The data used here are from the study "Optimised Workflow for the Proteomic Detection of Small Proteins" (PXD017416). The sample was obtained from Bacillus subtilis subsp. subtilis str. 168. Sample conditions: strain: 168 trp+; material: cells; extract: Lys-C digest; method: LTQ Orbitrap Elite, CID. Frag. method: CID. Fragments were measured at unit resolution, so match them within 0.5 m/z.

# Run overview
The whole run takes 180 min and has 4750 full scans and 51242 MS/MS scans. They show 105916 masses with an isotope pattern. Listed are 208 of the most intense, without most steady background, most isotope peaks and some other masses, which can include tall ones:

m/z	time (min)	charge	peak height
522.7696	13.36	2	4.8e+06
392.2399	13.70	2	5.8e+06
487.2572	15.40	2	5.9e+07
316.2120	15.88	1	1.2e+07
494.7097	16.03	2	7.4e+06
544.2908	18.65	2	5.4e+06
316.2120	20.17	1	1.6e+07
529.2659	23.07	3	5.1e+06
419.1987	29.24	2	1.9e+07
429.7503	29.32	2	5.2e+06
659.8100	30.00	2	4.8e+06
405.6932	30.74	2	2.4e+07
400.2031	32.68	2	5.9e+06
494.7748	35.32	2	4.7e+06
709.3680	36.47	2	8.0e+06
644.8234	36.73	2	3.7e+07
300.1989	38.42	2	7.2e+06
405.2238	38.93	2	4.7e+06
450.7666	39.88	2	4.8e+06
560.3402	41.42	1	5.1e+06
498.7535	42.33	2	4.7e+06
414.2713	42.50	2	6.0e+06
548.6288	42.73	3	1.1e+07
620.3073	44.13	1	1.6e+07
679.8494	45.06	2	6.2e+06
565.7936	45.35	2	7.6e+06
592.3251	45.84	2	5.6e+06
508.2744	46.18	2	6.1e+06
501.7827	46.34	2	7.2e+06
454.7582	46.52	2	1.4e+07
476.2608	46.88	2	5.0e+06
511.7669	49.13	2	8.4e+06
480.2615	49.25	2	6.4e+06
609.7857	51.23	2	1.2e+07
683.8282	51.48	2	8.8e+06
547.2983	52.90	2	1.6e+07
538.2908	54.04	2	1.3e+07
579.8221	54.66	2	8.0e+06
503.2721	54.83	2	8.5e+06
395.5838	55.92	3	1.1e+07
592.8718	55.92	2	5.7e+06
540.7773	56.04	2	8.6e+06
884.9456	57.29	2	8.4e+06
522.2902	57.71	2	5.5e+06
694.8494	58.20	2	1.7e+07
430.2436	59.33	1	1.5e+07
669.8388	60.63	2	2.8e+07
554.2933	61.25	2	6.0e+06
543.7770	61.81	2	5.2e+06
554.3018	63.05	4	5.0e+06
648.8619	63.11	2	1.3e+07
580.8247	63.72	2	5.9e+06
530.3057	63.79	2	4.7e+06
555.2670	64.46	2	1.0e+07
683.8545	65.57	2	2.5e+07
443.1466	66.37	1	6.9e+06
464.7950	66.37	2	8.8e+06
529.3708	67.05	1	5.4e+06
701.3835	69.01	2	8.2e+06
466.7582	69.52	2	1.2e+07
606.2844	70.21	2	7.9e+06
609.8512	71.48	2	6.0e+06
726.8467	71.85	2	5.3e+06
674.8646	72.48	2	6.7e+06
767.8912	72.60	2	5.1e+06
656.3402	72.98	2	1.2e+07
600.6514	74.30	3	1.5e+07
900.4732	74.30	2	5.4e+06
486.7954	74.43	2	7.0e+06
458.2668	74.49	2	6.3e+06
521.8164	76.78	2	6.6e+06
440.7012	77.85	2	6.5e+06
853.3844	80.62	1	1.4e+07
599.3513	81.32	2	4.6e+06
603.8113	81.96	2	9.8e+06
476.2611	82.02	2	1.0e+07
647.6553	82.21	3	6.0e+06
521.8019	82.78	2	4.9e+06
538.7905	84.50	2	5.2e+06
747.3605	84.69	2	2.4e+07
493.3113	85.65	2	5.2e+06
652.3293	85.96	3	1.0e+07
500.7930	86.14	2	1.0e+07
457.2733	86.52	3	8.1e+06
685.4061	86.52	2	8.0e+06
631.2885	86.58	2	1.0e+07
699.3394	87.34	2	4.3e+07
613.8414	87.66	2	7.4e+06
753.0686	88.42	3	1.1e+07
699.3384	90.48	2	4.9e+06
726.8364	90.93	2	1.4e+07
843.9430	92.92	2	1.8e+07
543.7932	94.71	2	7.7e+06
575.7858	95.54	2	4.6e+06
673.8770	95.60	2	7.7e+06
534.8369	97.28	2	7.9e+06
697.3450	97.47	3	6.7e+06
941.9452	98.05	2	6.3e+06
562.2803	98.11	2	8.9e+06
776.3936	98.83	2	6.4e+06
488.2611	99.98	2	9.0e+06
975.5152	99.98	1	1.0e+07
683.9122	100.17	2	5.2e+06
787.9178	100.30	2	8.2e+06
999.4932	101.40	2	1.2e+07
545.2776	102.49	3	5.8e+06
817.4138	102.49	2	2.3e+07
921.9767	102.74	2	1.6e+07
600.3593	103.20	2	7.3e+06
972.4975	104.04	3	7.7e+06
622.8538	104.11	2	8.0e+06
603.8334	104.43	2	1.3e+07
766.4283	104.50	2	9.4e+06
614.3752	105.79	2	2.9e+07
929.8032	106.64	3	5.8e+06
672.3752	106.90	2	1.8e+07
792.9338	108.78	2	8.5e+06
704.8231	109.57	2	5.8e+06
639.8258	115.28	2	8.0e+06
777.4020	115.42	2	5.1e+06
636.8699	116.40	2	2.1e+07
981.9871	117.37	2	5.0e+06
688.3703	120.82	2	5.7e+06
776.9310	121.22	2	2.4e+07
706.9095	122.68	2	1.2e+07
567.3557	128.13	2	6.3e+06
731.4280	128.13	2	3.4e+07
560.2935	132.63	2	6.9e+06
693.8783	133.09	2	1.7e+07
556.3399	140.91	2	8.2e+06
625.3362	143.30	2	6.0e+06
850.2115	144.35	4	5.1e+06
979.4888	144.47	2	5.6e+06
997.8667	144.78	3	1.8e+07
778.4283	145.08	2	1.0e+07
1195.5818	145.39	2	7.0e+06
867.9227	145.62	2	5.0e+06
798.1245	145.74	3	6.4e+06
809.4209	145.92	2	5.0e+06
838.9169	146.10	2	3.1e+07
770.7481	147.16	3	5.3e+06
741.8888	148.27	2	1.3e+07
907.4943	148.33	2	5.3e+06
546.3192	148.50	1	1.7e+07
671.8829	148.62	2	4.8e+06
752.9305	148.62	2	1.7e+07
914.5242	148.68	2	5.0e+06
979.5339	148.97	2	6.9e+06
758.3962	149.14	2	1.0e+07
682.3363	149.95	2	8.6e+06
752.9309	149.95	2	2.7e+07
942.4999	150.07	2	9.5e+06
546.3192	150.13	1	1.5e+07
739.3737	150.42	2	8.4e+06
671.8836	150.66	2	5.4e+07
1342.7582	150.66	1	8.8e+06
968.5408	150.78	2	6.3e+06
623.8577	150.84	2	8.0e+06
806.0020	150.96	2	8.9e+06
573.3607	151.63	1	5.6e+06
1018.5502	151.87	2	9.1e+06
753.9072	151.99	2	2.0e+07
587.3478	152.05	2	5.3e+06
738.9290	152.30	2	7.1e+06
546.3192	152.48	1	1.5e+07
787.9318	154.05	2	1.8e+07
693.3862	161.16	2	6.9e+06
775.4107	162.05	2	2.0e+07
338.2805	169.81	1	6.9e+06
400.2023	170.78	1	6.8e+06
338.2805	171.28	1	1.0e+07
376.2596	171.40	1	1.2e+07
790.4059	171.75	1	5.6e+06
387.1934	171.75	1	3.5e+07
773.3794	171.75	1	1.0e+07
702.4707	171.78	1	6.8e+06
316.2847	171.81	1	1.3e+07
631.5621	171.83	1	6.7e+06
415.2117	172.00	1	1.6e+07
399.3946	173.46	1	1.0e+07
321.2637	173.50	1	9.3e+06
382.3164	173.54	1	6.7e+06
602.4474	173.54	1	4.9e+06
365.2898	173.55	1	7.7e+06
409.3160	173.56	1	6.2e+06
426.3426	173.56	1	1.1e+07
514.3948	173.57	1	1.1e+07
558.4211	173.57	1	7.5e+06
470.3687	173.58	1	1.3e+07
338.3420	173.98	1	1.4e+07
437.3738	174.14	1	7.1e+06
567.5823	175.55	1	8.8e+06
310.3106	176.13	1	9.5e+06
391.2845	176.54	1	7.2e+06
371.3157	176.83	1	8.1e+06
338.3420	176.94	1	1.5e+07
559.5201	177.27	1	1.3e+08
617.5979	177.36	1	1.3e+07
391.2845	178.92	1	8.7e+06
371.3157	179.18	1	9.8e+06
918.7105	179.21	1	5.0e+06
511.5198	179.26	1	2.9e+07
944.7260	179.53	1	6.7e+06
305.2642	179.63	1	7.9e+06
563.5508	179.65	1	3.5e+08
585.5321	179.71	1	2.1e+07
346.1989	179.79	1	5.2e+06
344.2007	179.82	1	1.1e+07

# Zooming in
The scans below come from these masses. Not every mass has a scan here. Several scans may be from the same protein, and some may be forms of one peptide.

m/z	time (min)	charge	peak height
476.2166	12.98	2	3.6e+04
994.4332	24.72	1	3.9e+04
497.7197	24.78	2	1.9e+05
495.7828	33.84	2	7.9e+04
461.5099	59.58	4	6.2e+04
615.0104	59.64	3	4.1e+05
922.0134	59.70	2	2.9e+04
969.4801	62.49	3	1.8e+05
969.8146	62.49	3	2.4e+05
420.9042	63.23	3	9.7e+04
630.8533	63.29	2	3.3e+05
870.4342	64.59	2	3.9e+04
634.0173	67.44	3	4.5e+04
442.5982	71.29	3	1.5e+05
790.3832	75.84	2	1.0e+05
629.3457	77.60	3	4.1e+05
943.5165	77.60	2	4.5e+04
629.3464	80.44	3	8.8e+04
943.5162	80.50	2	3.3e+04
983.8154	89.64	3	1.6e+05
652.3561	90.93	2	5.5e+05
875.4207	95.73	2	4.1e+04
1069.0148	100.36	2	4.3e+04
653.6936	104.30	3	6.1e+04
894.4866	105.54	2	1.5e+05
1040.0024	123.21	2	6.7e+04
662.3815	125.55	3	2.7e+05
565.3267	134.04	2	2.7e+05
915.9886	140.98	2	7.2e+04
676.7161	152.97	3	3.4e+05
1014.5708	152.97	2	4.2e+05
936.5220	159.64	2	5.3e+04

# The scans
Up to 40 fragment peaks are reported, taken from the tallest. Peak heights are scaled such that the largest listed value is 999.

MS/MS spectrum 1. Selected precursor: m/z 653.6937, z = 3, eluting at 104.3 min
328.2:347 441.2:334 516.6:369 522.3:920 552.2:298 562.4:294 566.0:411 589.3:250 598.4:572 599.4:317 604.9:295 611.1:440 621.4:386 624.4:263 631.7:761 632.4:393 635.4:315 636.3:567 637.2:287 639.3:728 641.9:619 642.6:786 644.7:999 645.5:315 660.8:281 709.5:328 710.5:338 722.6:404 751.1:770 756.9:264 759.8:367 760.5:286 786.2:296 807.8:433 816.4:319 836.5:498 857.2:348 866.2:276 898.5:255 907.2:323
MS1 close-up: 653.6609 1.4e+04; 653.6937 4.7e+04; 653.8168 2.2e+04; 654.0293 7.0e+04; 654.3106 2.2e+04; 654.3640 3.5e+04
Explained peaks: y4 522.3 | y5 +V 621.4 | y7 +NT 836.5 | y14^2+ 759.8 | y15^2+ +I 816.4 | y16^2+ +V 866.2 | b3 +LDV 328.2 | b4 +I 441.2 | b11^2+ 562.4 | b17^2+ 907.2 | b13-18^2+ 660.8
Suggested sequence: LDVIGNNIANVNTVGFK[+43.0058]K, probability 35%
From: Flagellar basal-body rod protein FlgG (flgG, P23446), if the peptide is right

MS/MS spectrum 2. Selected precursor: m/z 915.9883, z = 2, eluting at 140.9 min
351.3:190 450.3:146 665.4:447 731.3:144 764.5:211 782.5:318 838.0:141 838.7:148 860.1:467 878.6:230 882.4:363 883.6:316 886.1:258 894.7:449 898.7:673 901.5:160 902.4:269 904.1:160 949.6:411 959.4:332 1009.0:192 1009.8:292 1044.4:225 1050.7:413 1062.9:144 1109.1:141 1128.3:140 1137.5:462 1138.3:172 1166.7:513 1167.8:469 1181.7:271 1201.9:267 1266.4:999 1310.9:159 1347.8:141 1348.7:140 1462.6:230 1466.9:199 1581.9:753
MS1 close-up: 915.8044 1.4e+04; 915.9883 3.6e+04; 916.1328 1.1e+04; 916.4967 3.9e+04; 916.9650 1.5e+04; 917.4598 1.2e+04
Explained peaks: y3 +GFK 351.3 | y4 +V 450.3 | y6 +NT 665.4 | y7 +V 764.5 | y8 +N 878.6 | y9 +A 949.6 | y13 1347.8 | y14^2+ +I 731.3 | y16^2+ +DV 838.0 | b8 882.4 | b11 +ANV 1166.7 | b11 iso1 1167.8 | y13 iso1 1348.7
Suggested sequence: [+43.0058]-LDVIGNNIANVNTVGFK, probability 85%
From: Flagellar basal-body rod protein FlgG (flgG, P23446)

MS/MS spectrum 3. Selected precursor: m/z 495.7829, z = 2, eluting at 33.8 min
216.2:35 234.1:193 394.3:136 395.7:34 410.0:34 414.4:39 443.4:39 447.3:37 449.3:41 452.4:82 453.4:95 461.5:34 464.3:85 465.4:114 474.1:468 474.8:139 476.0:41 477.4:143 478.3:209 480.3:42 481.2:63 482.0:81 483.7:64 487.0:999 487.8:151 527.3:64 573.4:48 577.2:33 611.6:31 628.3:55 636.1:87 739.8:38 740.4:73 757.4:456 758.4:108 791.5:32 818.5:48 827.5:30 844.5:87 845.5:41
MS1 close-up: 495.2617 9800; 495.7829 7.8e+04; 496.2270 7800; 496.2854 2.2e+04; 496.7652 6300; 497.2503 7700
Explained peaks: y2 +SK 234.1 | y4 +TE 464.3 | y5 +L 577.2 | y7 +TL 791.5 | b3 +[+43.0058]-RTL 414.4 | b4 +L 527.3 | b5 +T 628.3 | b6 +E 757.4 | b7 +S 844.5 | y2-18 216.2 | y4-17 447.3 | b6-17 740.4 | b7-17 827.5 | precursor-18^2+ 487.0 | b6 iso1 758.4 | b7 iso1 845.5
Suggested sequence: [+43.0058]-RTLLTESK, probability 85%
From: Phosphoglucomutase (pgcA, P18159)

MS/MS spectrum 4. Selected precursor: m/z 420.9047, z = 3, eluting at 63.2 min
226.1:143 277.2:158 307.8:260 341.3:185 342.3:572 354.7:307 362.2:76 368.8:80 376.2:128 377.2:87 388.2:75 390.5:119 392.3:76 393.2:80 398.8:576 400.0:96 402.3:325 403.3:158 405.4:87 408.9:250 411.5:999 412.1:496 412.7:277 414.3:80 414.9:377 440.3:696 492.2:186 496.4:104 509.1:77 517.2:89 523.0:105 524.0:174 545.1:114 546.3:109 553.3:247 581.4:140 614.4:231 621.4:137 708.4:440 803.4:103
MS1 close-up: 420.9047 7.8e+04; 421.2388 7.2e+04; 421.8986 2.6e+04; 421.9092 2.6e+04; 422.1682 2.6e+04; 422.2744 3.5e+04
Explained peaks: y3 +VMK 377.2 | y4 +D 492.2 | y5 +E 621.4 | y6 +S 708.4 | y6^2+ 354.7 | y7^2+ +L 411.5 | y9^2+ +AV 496.4 | b3 +RLA 341.3 | b4 +V 440.3 | b5^2+ +L 277.2 | y7-18 803.4 | b7-18^2+ 376.2 | b5 or y10^2+ 553.3 | precursor-18^3+ 414.9
Suggested sequence: RLAVLSEDVMK, probability 99%
From: Phosphoglucomutase (pgcA, P18159)

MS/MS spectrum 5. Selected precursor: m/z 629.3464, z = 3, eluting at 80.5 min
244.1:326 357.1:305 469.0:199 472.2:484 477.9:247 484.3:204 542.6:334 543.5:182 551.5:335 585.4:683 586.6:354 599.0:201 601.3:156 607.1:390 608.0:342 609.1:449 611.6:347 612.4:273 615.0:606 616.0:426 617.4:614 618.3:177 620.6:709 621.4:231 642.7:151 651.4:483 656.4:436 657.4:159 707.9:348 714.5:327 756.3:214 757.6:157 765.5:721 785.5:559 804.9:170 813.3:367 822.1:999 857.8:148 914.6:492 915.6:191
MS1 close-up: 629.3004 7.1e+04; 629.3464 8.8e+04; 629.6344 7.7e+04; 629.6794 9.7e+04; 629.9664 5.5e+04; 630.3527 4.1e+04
Explained peaks: y2 +PK 244.1 | y3 +L 357.1 | y4 +D 472.2 | y6 +AI 656.4 | y7 +E 785.5 | y8 +E 914.6 | b4 484.3 | b6 +TE 714.5 | b9^2+ +SK[+43.0058]E 551.5 | b12^2+ +EAI 707.9 | b13^2+ +D 765.5 | b14^2+ +L 822.1 | b8-18^2+ 477.9 | y5 or b5 585.4 | y11^2+ or b11^2+ 651.4 | y6 iso1 657.4 | y8 iso1 915.6
Suggested sequence: RTLLTESK[+43.0058]EEAIDLPK, probability 85%
From: Phosphoglucomutase (pgcA, P18159)

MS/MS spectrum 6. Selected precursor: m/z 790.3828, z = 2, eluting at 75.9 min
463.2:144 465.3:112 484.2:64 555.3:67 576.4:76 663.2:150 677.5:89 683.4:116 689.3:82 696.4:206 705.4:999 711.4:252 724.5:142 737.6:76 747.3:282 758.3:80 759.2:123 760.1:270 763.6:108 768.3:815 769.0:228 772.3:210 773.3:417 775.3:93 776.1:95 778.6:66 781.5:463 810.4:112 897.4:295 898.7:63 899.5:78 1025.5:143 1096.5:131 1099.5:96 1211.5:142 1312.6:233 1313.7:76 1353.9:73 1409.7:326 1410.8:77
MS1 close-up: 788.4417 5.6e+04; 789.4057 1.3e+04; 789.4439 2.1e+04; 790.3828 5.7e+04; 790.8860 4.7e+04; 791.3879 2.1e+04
Explained peaks: y5 463.2 | y6 +I 576.4 | y7 +S 663.2 | y8 +F 810.4 | y9 +S 897.4 | y10 +Q 1025.5 | y11 +A 1096.5 | y12 +D 1211.5 | y13 +T 1312.6 | y14 +P 1409.7 | y14^2+ 705.4 | b4 484.2 | b5 +A 555.3 | b6 +Q 683.4 | y14-18^2+ 696.4 | b8-18 899.5 | b10-18 1099.5 | precursor-18^2+ 781.5 | y13 iso1 1313.7 | y14 iso1 1410.8
Suggested sequence: [+57.0215]-IPTDAQSFSIGSDGK, probability 85%
From: Flagellar basal-body rod protein FlgG (flgG, P23446)

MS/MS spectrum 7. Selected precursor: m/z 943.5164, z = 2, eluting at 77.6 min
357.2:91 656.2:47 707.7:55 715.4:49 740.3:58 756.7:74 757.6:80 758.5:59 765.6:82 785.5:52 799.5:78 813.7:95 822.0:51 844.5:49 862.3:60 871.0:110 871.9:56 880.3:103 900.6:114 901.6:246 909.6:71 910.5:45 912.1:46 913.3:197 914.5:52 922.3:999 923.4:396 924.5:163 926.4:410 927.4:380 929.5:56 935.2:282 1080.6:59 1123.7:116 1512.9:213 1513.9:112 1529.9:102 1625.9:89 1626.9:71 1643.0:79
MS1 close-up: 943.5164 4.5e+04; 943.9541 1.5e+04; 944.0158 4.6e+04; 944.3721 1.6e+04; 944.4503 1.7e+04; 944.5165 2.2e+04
Explained peaks: y3 +LPK 357.2 | y7 785.5 | b6 757.6 | b7 +S 844.5 | b13 1529.9 | b13^2+ 765.6 | b14 +L 1643.0 | b14^2+ 822.0 | b6-17 740.3 | b13-17 1512.9 | b14-17 1625.9 | b13-17 iso1 1513.9 | b14-17 iso1 1626.9
Suggested sequence: [+43.0058]-RTLLTESKEEAIDLPK, probability 25%
From: Phosphoglucomutase (pgcA, P18159), if the peptide is right

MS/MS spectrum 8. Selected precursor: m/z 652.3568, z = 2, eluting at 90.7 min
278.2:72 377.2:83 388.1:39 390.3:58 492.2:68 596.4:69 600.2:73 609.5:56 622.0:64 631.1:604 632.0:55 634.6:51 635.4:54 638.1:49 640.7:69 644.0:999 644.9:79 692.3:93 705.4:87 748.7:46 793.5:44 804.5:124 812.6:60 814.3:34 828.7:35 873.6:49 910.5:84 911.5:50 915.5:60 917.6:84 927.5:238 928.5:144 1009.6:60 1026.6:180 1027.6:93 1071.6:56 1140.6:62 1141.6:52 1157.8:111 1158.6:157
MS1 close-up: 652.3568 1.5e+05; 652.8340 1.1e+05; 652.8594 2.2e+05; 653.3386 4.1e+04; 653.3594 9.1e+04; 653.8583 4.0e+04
Explained peaks: y2 +MK 278.2 | y3 +V 377.2 | y4 +D 492.2 | b5 596.4 | b7 +SE 812.6 | b8 +D 927.5 | b9 +V 1026.6 | b10 +M 1157.8 | y7-17 804.5 | b8-17 910.5 | b9-17 1009.6 | b10-17 1140.6 | b8-17 iso1 911.5 | b8 iso1 928.5 | b9 iso1 1027.6 | b10-17 iso1 1141.6
Suggested sequence: [+43.0058]-RLAVLSEDVMK, probability 75%
From: Phosphoglucomutase (pgcA, P18159), if the peptide is right

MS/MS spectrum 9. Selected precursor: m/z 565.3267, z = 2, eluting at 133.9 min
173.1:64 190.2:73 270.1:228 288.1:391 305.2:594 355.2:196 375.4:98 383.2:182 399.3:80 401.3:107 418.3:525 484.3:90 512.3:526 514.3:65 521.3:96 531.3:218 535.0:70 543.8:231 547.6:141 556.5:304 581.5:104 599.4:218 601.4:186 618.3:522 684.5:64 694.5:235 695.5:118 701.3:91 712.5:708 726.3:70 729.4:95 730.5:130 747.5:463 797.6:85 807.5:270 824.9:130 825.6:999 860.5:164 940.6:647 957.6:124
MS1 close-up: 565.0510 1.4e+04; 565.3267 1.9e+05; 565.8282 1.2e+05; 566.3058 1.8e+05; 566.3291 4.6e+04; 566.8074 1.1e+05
Explained peaks: nothing assigned
Suggested sequence: no peptide assigned

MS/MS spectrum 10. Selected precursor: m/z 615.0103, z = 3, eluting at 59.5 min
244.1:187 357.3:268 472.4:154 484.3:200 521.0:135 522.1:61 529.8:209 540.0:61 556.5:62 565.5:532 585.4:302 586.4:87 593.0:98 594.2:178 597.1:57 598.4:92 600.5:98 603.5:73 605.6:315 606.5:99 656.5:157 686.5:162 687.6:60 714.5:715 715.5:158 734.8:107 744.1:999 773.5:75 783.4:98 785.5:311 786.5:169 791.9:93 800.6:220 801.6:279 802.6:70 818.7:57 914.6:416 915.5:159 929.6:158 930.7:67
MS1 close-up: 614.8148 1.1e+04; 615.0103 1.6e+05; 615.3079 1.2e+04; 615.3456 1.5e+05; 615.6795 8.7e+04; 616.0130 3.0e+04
Compared with scan 5, this peptide measures about 43.01 Da lighter. Shared peaks include scan 5's b4, b6, y2, y3, y4, y6, y7 and y8. Shifted by that mass, divided by the ion's charge: scan 5's b13^2+ to 744.1, b14^2+ to 800.6.
Explained peaks: y2 +PK 244.1 | y3 +L 357.3 | y4 +D 472.4 | y6 +AI 656.5 | y7 +E 785.5 | y8 +E 914.6 | y10^2+ +SK 565.5 | b4 484.3 | b6 +TE 714.5 | b7 +S 801.6 | b8 +K 929.6 | b13^2+ 744.1 | b14^2+ +L 800.6 | y10-18^2+ 556.5 | b7-18 783.4 | b9-18^2+ 521.0 | a7 773.5 | b9^2+ or y14^3+ 529.8 | y5 or b5 585.4 | b12^2+ or a6 686.5 | b6 iso1 715.5 | y7 iso1 786.5 | b7 iso1 802.6 | y8 iso1 915.5 | b8 iso1 930.7
Suggested sequence: RTLLTESKEEAIDLPK, probability 99%
From: Phosphoglucomutase (pgcA, P18159)

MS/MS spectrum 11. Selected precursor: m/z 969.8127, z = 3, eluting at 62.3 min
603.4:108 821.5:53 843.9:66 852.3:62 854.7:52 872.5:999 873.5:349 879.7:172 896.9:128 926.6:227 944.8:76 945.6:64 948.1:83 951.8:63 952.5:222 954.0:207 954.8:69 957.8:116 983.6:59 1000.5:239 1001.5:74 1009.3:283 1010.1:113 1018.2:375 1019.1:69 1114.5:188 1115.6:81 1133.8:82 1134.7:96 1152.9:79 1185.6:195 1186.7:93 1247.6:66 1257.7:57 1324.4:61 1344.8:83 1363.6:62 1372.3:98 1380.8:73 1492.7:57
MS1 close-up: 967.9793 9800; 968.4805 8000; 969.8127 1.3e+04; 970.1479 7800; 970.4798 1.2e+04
Explained peaks: y7 603.4 | y10 +PGD 872.5 | y11 +Q 1000.5 | y12 +N 1114.5 | y13 +A 1185.6 | b11 1247.6 | b14 +SGT 1492.7 | b18^2+ 896.9 | b19^2+ +N 954.0 | b20^2+ +Q 1018.2 | b28^2+ 1324.4 | b29^2+ +L 1380.8 | y19-18^2+ 821.5 | b17-18^2+ 852.3 | a13 1363.6 | b20-18^2+ or b20-17^2+ 1009.3 | y10 iso1 873.5 | y11 iso1 1001.5 | y13 iso1 1186.7
Suggested sequence: IGSNLYRESLNSGTASAANQPGDGGTGALK at M+1, probability 90%
From: Flagellar basal-body rod protein FlgG (flgG, P23446)

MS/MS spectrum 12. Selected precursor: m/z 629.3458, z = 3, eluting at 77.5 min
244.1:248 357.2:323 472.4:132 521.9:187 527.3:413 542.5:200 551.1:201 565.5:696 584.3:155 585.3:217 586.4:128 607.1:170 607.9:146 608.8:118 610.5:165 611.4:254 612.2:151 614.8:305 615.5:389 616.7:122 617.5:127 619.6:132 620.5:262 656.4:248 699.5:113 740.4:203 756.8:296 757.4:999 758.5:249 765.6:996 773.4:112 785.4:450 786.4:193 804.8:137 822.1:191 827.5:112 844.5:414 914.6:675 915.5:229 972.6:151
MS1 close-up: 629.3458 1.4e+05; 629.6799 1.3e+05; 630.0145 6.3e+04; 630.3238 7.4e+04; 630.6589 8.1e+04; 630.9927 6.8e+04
Same precursor as scan 5, but 3 min earlier. A modification may sit on another residue here, which would move the fragments between the two sites. Shared peaks include that scan's b13^2+, b14^2+, y2, y3, y4, y6, y7 and y8.
Explained peaks: y2 +PK 244.1 | y3 +L 357.2 | y4 +D 472.4 | y5 +I 585.3 | y6 +A 656.4 | y7 +E 785.4 | y8 +E 914.6 | y9^2+ +K 521.9 | y10^2+ +S 565.5 | b4 527.3 | b6 +TE 757.4 | b7 +S 844.5 | b8 +K 972.6 | b13^2+ 765.6 | b14^2+ +L 822.1 | b5-17 611.4 | b6-17 740.4 | b7-17 827.5 | b6 iso1 758.5 | y7 iso1 786.4 | y8 iso1 915.5
Suggested sequence: [+43.0058]-RTLLTESKEEAIDLPK, probability 75%
From: Phosphoglucomutase (pgcA, P18159), if the peptide is right

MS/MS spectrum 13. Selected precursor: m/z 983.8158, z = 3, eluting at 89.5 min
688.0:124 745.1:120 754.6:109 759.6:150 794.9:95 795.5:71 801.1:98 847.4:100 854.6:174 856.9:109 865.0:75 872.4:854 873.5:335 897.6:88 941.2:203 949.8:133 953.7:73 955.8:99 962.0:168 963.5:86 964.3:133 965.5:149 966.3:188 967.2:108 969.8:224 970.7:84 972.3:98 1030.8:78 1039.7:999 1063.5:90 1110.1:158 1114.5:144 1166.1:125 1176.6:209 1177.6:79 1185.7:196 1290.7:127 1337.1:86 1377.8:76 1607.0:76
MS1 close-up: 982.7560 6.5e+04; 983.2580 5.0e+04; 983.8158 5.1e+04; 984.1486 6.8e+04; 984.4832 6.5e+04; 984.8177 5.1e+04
Explained peaks: y10 872.4 | y12 +NQ 1114.5 | y13 +A 1185.7 | b9 1063.5 | b10 +L 1176.6 | b11 +N 1290.7 | b12 +S 1377.8 | b15 +GTA 1607.0 | b20^2+ 1039.7 | b15-18^2+ 794.9 | b20-18^2+ 1030.8 | b7 or b16^2+ 847.4 | y10 iso1 873.5 | b10 iso1 1177.6
Suggested sequence: [+43.0058]-IGSNLYRESLNSGTASAANQPGDGGTGALK, probability 30%
From: Flagellar basal-body rod protein FlgG (flgG, P23446), if the peptide is right

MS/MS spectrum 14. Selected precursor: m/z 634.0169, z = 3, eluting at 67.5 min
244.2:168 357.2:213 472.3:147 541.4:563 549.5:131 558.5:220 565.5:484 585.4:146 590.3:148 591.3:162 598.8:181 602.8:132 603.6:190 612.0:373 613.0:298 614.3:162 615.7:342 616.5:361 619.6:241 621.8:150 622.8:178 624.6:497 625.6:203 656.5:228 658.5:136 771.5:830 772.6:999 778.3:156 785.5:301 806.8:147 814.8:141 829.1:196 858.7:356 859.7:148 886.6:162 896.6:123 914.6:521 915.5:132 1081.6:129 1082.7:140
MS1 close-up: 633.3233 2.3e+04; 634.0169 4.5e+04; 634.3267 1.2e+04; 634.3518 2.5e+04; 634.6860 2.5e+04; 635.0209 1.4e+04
Compared with scan 10, this peptide measures about 57.02 Da heavier. The peaks in common include scan 10's y2, y3, y4, y6, y7, y8 and y10^2+. Moved by the same mass, divided by the ion's charge: scan 10's b4 to 541.4, b6 to 771.5, b7 to 858.7, b13^2+ to 772.6, b14^2+ to 829.1.
Explained peaks: y2 +PK 244.2 | y3 +L 357.2 | y4 +D 472.3 | y5 +I 585.4 | y6 +A 656.5 | y7 +E 785.5 | y8 +E 914.6 | y10^2+ +SK 565.5 | b4 541.4 | b6 +TE 771.5 | b7 +S 858.7 | b9^2+ +KE 558.5 | b10^2+ +E 622.8 | b11^2+ +A 658.5 | b13^2+ +ID 772.6 | b14^2+ +L 829.1 | y8-18 896.6 | b9-18^2+ 549.5 | b7 iso1 859.7 | y8 iso1 915.5
Suggested sequence: [+57.0215]-RTLLTESKEEAIDLPK, probability 75%
From: Phosphoglucomutase (pgcA, P18159), if the peptide is right

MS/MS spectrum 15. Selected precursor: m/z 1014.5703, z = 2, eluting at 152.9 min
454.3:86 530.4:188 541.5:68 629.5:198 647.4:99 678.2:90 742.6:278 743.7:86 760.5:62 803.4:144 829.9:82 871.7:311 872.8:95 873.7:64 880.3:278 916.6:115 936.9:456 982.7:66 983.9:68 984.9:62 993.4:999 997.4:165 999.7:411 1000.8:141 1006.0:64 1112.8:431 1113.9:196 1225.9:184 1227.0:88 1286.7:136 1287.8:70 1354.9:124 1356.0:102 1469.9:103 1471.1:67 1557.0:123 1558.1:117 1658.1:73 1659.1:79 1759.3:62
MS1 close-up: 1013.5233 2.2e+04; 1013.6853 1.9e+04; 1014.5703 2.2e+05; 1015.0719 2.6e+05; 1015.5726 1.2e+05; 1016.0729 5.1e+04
Explained peaks: y4 530.4 | y5 +V 629.5 | y6 +L 742.6 | y7 +E 871.7 | y8 +Q 999.7 | y9 +L 1112.8 | y10 +I 1225.9 | y11 +E 1354.9 | y11^2+ 678.2 | y12 +D 1469.9 | y13 +S 1557.0 | y14 +T 1658.1 | y14^2+ 829.9 | y15^2+ +T 880.3 | y16^2+ +I 936.9 | b7 803.4 | b8 +I 916.6 | b11 +LQE 1286.7 | y8-17 982.7 | b4-18 454.3 | b5-18 541.5 | y6 iso1 743.7 | y7 iso1 872.8 | y8 iso1 1000.8 | y9 iso1 1113.9 | y10 iso1 1227.0 | b11 iso1 1287.8 | y11 iso1 1356.0 | y13 iso1 1558.1 | y14 iso1 1659.1
Suggested sequence: [+43.0058]-IITTSDEILQELVNLKR, probability 85%
From: Flagellar basal-body rod protein FlgG (flgG, P23446)

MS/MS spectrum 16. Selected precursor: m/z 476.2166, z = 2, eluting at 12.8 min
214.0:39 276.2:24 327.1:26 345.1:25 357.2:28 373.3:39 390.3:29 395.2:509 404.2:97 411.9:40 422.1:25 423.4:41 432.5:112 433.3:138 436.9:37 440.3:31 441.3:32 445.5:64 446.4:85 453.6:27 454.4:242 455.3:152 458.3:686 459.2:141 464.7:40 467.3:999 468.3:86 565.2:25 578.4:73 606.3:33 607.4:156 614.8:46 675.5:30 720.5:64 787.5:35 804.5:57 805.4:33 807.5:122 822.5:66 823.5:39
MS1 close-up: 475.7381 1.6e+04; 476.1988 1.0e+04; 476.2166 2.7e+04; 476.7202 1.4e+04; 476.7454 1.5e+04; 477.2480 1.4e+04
Explained peaks: y2 +EK 276.2 | y5 +EDS 607.4 | y6 +L 720.5 | y7 +S 807.5 | y7^2+ 404.2 | y7-18^2+ 395.2 | b3-18 214.0 | b8-18 787.5 | precursor-18^2+ 467.3
Suggested sequence: GSSLEDSEK, probability 98%
From: Phosphoglucomutase (pgcA, P18159)

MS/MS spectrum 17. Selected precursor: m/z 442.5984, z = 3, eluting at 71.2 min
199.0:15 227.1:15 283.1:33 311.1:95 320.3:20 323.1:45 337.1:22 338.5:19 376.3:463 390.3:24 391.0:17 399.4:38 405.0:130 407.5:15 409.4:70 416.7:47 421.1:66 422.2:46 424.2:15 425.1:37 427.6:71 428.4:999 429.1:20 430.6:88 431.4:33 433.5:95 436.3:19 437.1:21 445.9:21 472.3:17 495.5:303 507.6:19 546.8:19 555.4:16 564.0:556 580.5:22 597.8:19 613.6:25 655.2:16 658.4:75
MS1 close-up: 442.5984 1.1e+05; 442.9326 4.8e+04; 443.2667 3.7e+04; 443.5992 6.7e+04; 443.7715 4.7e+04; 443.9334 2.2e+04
Explained peaks: y7^2+ 445.9 | y8^2+ +V 495.5 | y9^2+ +H 564.0 | y9^3+ 376.3 | y10^2+ +V 613.6 | b3 +[+43.0058]-GVH 337.1
Suggested sequence: [+43.0058]-GVHVFVRRSLI, probability 80%
From: Uncharacterized protein YqeH (yqeH, P54453), if the peptide is right

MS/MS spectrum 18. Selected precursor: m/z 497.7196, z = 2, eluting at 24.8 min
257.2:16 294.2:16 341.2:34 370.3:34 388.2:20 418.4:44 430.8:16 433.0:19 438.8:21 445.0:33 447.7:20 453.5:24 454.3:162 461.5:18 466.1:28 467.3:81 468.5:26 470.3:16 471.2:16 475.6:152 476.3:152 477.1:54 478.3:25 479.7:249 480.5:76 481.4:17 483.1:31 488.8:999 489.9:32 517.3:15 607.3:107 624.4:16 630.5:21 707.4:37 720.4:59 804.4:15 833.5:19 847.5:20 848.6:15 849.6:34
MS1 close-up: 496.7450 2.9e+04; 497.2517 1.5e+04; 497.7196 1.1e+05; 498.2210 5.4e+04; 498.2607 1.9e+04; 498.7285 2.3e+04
Explained peaks: y5 607.3 | y6 +L 720.4 | b4 388.2 | b4-18 370.3 | precursor-18^2+ 488.8
Suggested sequence: [+43.0058]-GSSLEDSEK, probability 85%
From: Phosphoglucomutase (pgcA, P18159)

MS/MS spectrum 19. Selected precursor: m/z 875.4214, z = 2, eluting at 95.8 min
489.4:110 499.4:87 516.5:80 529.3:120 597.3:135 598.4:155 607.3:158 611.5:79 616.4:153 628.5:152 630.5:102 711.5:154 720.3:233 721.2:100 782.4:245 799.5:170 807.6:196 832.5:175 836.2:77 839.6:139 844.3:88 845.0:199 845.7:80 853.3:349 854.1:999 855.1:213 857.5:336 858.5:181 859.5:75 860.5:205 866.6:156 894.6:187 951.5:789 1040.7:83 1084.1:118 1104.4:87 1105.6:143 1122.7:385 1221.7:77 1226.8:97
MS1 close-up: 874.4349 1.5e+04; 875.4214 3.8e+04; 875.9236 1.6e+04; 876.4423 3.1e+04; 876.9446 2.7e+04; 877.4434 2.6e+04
Compared with scan 16, this peptide measures about 798.41 Da heavier. Shared peaks include scan 16's y5, y6 and y7.
Explained peaks: y5 607.3 | y6 +L 720.3 | y7 +S 807.6 | y8 +S 894.6 | y9 +G 951.5 | y10 +K[+43.0058] 1122.7 | y11 +V 1221.7 | b4 529.3 | b5 +V 628.5 | b6 +K[+43.0058] 799.5 | y10-17 1105.6 | b6-17 782.4 | b7-17 839.6 | precursor-18^2+ 866.6 | y6 iso1 721.2
Suggested sequence: FYFAVK[+43.0058]GSSLEDSEK, probability 90%
From: Phosphoglucomutase (pgcA, P18159)

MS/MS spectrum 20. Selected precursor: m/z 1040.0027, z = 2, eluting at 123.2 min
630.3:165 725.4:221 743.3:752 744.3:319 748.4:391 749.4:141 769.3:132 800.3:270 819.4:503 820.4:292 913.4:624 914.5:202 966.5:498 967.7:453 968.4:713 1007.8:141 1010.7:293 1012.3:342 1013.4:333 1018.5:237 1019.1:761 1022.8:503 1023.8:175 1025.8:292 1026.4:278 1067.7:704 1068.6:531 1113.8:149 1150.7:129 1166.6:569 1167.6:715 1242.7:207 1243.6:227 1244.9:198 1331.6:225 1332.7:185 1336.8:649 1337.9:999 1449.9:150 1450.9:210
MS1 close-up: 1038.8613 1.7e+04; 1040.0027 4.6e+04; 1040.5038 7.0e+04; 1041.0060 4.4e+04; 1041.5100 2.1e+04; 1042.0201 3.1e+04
Explained peaks: y7 748.4 | y8 +A 819.4 | y9 +F 966.5 | y10 +T 1067.7 | y11 +V 1166.6 | y13 +GI 1336.8 | y14 +I 1449.9 | y19^2+ 968.4 | b6 630.3 | b7 +I 743.3 | b8 +G 800.3 | b9 +I 913.4 | b10 +V 1012.3 | b11 +T 1113.8 | b13 +FA 1331.6 | b12-18 1242.7 | b12-17 1243.6 | b7-18 or y14^2+ 725.4 | b7 iso1 744.3 | y7 iso1 749.4 | y8 iso1 820.4 | b9 iso1 914.5 | y10 iso1 1068.6 | b13 iso1 1332.7
Suggested sequence: [+43.0058]-TQDGGQIGIVTFANSDGLDK, probability 40%
From: Flagellar basal-body rod protein FlgG (flgG, P23446), if the peptide is right

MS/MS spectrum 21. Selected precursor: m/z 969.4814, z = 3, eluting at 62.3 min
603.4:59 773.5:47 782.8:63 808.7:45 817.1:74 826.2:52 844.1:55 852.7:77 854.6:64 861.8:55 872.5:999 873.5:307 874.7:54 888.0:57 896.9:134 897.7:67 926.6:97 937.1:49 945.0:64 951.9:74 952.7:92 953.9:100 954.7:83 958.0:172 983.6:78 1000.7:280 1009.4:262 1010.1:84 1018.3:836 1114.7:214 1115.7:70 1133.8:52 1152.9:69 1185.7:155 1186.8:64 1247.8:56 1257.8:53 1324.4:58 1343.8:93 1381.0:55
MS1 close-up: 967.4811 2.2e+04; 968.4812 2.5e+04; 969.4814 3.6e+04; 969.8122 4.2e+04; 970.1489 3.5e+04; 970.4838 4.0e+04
Explained peaks: y7 603.4 | y10 +PGD 872.5 | y11 +Q 1000.7 | y12 +N 1114.7 | y13 +A 1185.7 | y15 +SA 1343.8 | b10 1133.8 | b11 +N 1247.8 | b16^2+ 826.2 | b17^2+ +A 861.8 | b18^2+ +A 896.9 | b19^2+ +N 953.9 | b20^2+ +Q 1018.3 | b23^2+ +PGD 1152.9 | b28^2+ 1324.4 | y10-18 854.6 | y11-17 983.6 | b15-18^2+ 773.5 | b16-18^2+ 817.1 | b20-18^2+ 1009.4 | y10 iso1 873.5 | y13 iso1 1186.8
Suggested sequence: IGSNLYRESLNSGTASAANQPGDGGTGALK, probability 90%
From: Flagellar basal-body rod protein FlgG (flgG, P23446)

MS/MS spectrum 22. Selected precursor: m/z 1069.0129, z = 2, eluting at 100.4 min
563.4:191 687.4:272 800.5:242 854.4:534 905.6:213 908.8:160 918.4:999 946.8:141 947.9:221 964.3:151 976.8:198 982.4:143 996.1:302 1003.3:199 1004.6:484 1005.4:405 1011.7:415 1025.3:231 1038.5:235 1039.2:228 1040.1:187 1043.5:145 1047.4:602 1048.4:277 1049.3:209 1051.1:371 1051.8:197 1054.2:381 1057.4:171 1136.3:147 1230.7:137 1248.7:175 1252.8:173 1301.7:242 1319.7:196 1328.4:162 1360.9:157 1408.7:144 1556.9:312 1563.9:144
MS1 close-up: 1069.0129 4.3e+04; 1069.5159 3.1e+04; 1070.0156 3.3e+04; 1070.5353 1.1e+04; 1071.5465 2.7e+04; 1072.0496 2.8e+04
Explained peaks: y6 563.4 | y10 905.6 | y11 +A 976.8 | y12 +A 1047.4 | y15 +GGS 1248.7 | y16 +A 1319.7 | b10 1003.3 | b15 1360.9 | y15-18 1230.7 | y16-18 1301.7 | b6-18 687.4 | b7-18 800.5 | b17-18 1556.9 | a9 918.4 | y12 iso1 1048.4
Suggested sequence: [+43.0058]-DMVSQTIAGGSAAGATIGGTNSK, probability 35%
From: Flagellar basal-body rod protein FlgG (flgG, P23446), if the peptide is right

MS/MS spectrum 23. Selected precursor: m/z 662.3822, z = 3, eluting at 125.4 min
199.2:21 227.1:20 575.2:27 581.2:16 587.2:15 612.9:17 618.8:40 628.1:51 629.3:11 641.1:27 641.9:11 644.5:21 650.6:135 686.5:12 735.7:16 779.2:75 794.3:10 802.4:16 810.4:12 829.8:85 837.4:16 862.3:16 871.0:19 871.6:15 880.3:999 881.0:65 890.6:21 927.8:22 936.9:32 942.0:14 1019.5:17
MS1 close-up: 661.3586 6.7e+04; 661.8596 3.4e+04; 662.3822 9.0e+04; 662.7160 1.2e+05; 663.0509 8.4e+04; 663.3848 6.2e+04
Against scan 15, this peptide measures about 43.00 Da lighter. Shared peaks include that scan's y14^2+, y15^2+ and y16^2+.
Explained peaks: y13^2+ 779.2 | y14^2+ +T 829.8 | y15^2+ +T 880.3 | y16^2+ +I 936.9 | a2 199.2
Suggested sequence: IITTSDEILQELVNLKR, probability 99%
From: Flagellar basal-body rod protein FlgG (flgG, P23446)

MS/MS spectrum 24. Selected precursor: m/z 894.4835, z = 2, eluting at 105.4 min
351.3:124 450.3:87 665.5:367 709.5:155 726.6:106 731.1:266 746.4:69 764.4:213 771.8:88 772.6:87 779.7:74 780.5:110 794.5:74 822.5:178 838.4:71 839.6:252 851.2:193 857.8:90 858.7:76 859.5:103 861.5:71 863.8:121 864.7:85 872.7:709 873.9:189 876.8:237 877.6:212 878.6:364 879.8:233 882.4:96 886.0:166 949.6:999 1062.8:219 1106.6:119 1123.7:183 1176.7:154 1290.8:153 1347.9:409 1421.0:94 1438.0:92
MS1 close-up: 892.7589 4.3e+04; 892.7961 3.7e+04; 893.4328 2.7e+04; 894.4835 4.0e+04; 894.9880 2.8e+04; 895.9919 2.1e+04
Compared with scan 2, this peptide measures about 43.01 Da lighter. Shared peaks include scan 2's y3, y4, y6, y8, y9, y13, y14^2+ and y16^2+. Shifted by that mass: that scan's b8 to 839.6, b11 to 1123.7.
Explained peaks: y3 +GFK 351.3 | y4 +V 450.3 | y6 +NT 665.5 | y8 +NV 878.6 | y9 +A 949.6 | y10 +I 1062.8 | y11 +N 1176.7 | y12 +N 1290.8 | y13 +G 1347.9 | y14^2+ +I 731.1 | y15^2+ +V 780.5 | y16^2+ +D 838.4 | b7 726.6 | b8 +I 839.6 | b11 +ANV 1123.7 | b14 +NTV 1438.0 | y8-17 861.5 | b7-17 709.5 | b8-17 822.5 | y8 iso1 879.8
Suggested sequence: LDVIGNNIANVNTVGFK, probability 99%
From: Flagellar basal-body rod protein FlgG (flgG, P23446)

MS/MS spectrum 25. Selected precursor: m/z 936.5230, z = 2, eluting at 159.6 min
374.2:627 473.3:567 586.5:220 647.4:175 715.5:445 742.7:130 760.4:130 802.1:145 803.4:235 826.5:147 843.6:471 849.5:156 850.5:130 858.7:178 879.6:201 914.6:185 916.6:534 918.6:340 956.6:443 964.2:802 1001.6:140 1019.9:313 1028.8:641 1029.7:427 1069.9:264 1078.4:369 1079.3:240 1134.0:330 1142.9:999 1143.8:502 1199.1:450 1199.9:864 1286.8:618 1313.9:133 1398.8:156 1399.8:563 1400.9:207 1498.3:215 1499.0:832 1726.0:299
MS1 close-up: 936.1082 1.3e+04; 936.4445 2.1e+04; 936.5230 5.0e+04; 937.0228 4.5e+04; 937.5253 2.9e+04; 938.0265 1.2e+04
Against scan 15, the neutral mass is about 156.09 Da lighter. Recurring here: that scan's b7, b8 and b11. Moved by the same mass: that scan's y4 to 374.2 (y3 here), y5 to 473.3 (y4 here), y6 to 586.5 (y5 here), y7 to 715.5 (y6 here), y8 to 843.6 (y7 here).
Explained peaks: y3 +NLK 374.2 | y4 +V 473.3 | y5 +L 586.5 | y6 +E 715.5 | y7 +Q 843.6 | y8 +L 956.6 | y9 +I 1069.9 | y11 +DE 1313.9 | y12 +S 1400.9 | y14^2+ +TT 802.1 | y15^2+ +I 858.7 | b7 803.4 | b8 +I 916.6 | b11 +LQE 1286.8 | b12 +L 1399.8 | b13 +V 1499.0 | b15 +NL 1726.0 | y7-17 826.5 | y13-18^2+ 742.7 | y15-18^2+ 849.5 | a9 1001.6
Suggested sequence: [+43.0058]-IITTSDEILQELVNLK, probability 90%
From: Flagellar basal-body rod protein FlgG (flgG, P23446)

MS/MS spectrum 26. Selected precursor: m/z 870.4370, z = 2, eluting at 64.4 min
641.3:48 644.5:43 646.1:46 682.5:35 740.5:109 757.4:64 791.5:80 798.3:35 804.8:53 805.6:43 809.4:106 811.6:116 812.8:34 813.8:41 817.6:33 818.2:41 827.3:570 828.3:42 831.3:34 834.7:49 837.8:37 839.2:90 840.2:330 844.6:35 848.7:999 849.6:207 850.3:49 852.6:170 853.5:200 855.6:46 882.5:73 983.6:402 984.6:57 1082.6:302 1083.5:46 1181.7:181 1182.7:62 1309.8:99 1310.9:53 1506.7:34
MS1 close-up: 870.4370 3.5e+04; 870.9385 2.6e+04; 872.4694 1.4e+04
Explained peaks: y6 682.5 | y7 +E 811.6 | y8 +A 882.5 | y9 +T 983.6 | y10 +V 1082.6 | y11 +V 1181.7 | y12 +Q 1309.8 | b7 757.4 | b14 1506.7 | b6-17 641.3 | b7-17 740.5 | y9 iso1 984.6 | y10 iso1 1083.5 | y11 iso1 1182.7 | y12 iso1 1310.9
Suggested sequence: MAGK[+43.0058]QVVTAEDYAVSK, probability 60%; [+43.0058]-MAGKQVVTAEDYAVSK, probability 20%
The site of the modification is ambiguous.
From: Phosphoglucomutase (pgcA, P18159), if the peptide is right

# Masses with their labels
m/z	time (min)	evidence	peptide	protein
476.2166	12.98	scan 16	GSSLEDSEK	pgcA
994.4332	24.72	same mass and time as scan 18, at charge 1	[+43.0058]-GSSLEDSEK	pgcA
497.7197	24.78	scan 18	[+43.0058]-GSSLEDSEK	pgcA
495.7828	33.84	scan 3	[+43.0058]-RTLLTESK	pgcA
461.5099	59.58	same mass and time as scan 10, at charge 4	RTLLTESKEEAIDLPK	pgcA
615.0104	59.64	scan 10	RTLLTESKEEAIDLPK	pgcA
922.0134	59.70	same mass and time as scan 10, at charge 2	RTLLTESKEEAIDLPK	pgcA
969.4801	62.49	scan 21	IGSNLYRESLNSGTASAANQPGDGGTGALK	flgG
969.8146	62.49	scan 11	IGSNLYRESLNSGTASAANQPGDGGTGALK at M+1	flgG
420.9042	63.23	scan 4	RLAVLSEDVMK	pgcA
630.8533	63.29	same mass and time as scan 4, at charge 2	RLAVLSEDVMK	pgcA
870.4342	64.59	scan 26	MAGK[+43.0058]QVVTAEDYAVSK (uncertain)	pgcA, if the peptide is right
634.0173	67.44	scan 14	[+57.0215]-RTLLTESKEEAIDLPK (uncertain)	pgcA, if the peptide is right
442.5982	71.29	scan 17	[+43.0058]-GVHVFVRRSLI (uncertain)	yqeH, if the peptide is right
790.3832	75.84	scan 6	[+57.0215]-IPTDAQSFSIGSDGK	flgG
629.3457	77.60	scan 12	[+43.0058]-RTLLTESKEEAIDLPK (uncertain)	pgcA, if the peptide is right
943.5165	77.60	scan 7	[+43.0058]-RTLLTESKEEAIDLPK (only a guess)	pgcA, if the peptide is right
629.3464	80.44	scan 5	RTLLTESK[+43.0058]EEAIDLPK	pgcA
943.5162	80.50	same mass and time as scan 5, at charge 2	RTLLTESK[+43.0058]EEAIDLPK	pgcA
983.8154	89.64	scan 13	[+43.0058]-IGSNLYRESLNSGTASAANQPGDGGTGALK (only a guess)	flgG, if the peptide is right
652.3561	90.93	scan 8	[+43.0058]-RLAVLSEDVMK (uncertain)	pgcA, if the peptide is right
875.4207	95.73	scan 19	FYFAVK[+43.0058]GSSLEDSEK	pgcA
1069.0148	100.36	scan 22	[+43.0058]-DMVSQTIAGGSAAGATIGGTNSK (only a guess)	flgG, if the peptide is right
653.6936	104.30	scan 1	LDVIGNNIANVNTVGFK[+43.0058]K (only a guess)	flgG, if the peptide is right
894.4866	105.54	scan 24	LDVIGNNIANVNTVGFK	flgG
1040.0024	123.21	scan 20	[+43.0058]-TQDGGQIGIVTFANSDGLDK (only a guess)	flgG, if the peptide is right
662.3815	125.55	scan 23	IITTSDEILQELVNLKR	flgG
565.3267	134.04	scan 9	unlabelled	-
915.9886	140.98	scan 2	[+43.0058]-LDVIGNNIANVNTVGFK	flgG
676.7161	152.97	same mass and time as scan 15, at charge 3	[+43.0058]-IITTSDEILQELVNLKR	flgG
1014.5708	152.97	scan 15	[+43.0058]-IITTSDEILQELVNLKR	flgG
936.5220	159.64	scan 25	[+43.0058]-IITTSDEILQELVNLK	flgG

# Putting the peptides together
- Scans 2, 6, 11, 15, 21, 23, 24 and 25: 5 peptides of Flagellar basal-body rod protein FlgG (flgG, P23446). These scans cover residues 19-35, 144-158, 188-217 and 248-264 of its 264 residues. Scans 1, 13, 20 and 22 may belong here too.
- Scans 3, 4, 5, 10, 16, 18 and 19: 5 peptides of Phosphoglucomutase (pgcA, P18159). These scans cover residues 503-518 and 545-570 of its 581 residues. Scans 7, 8, 12, 14 and 26 may belong here too.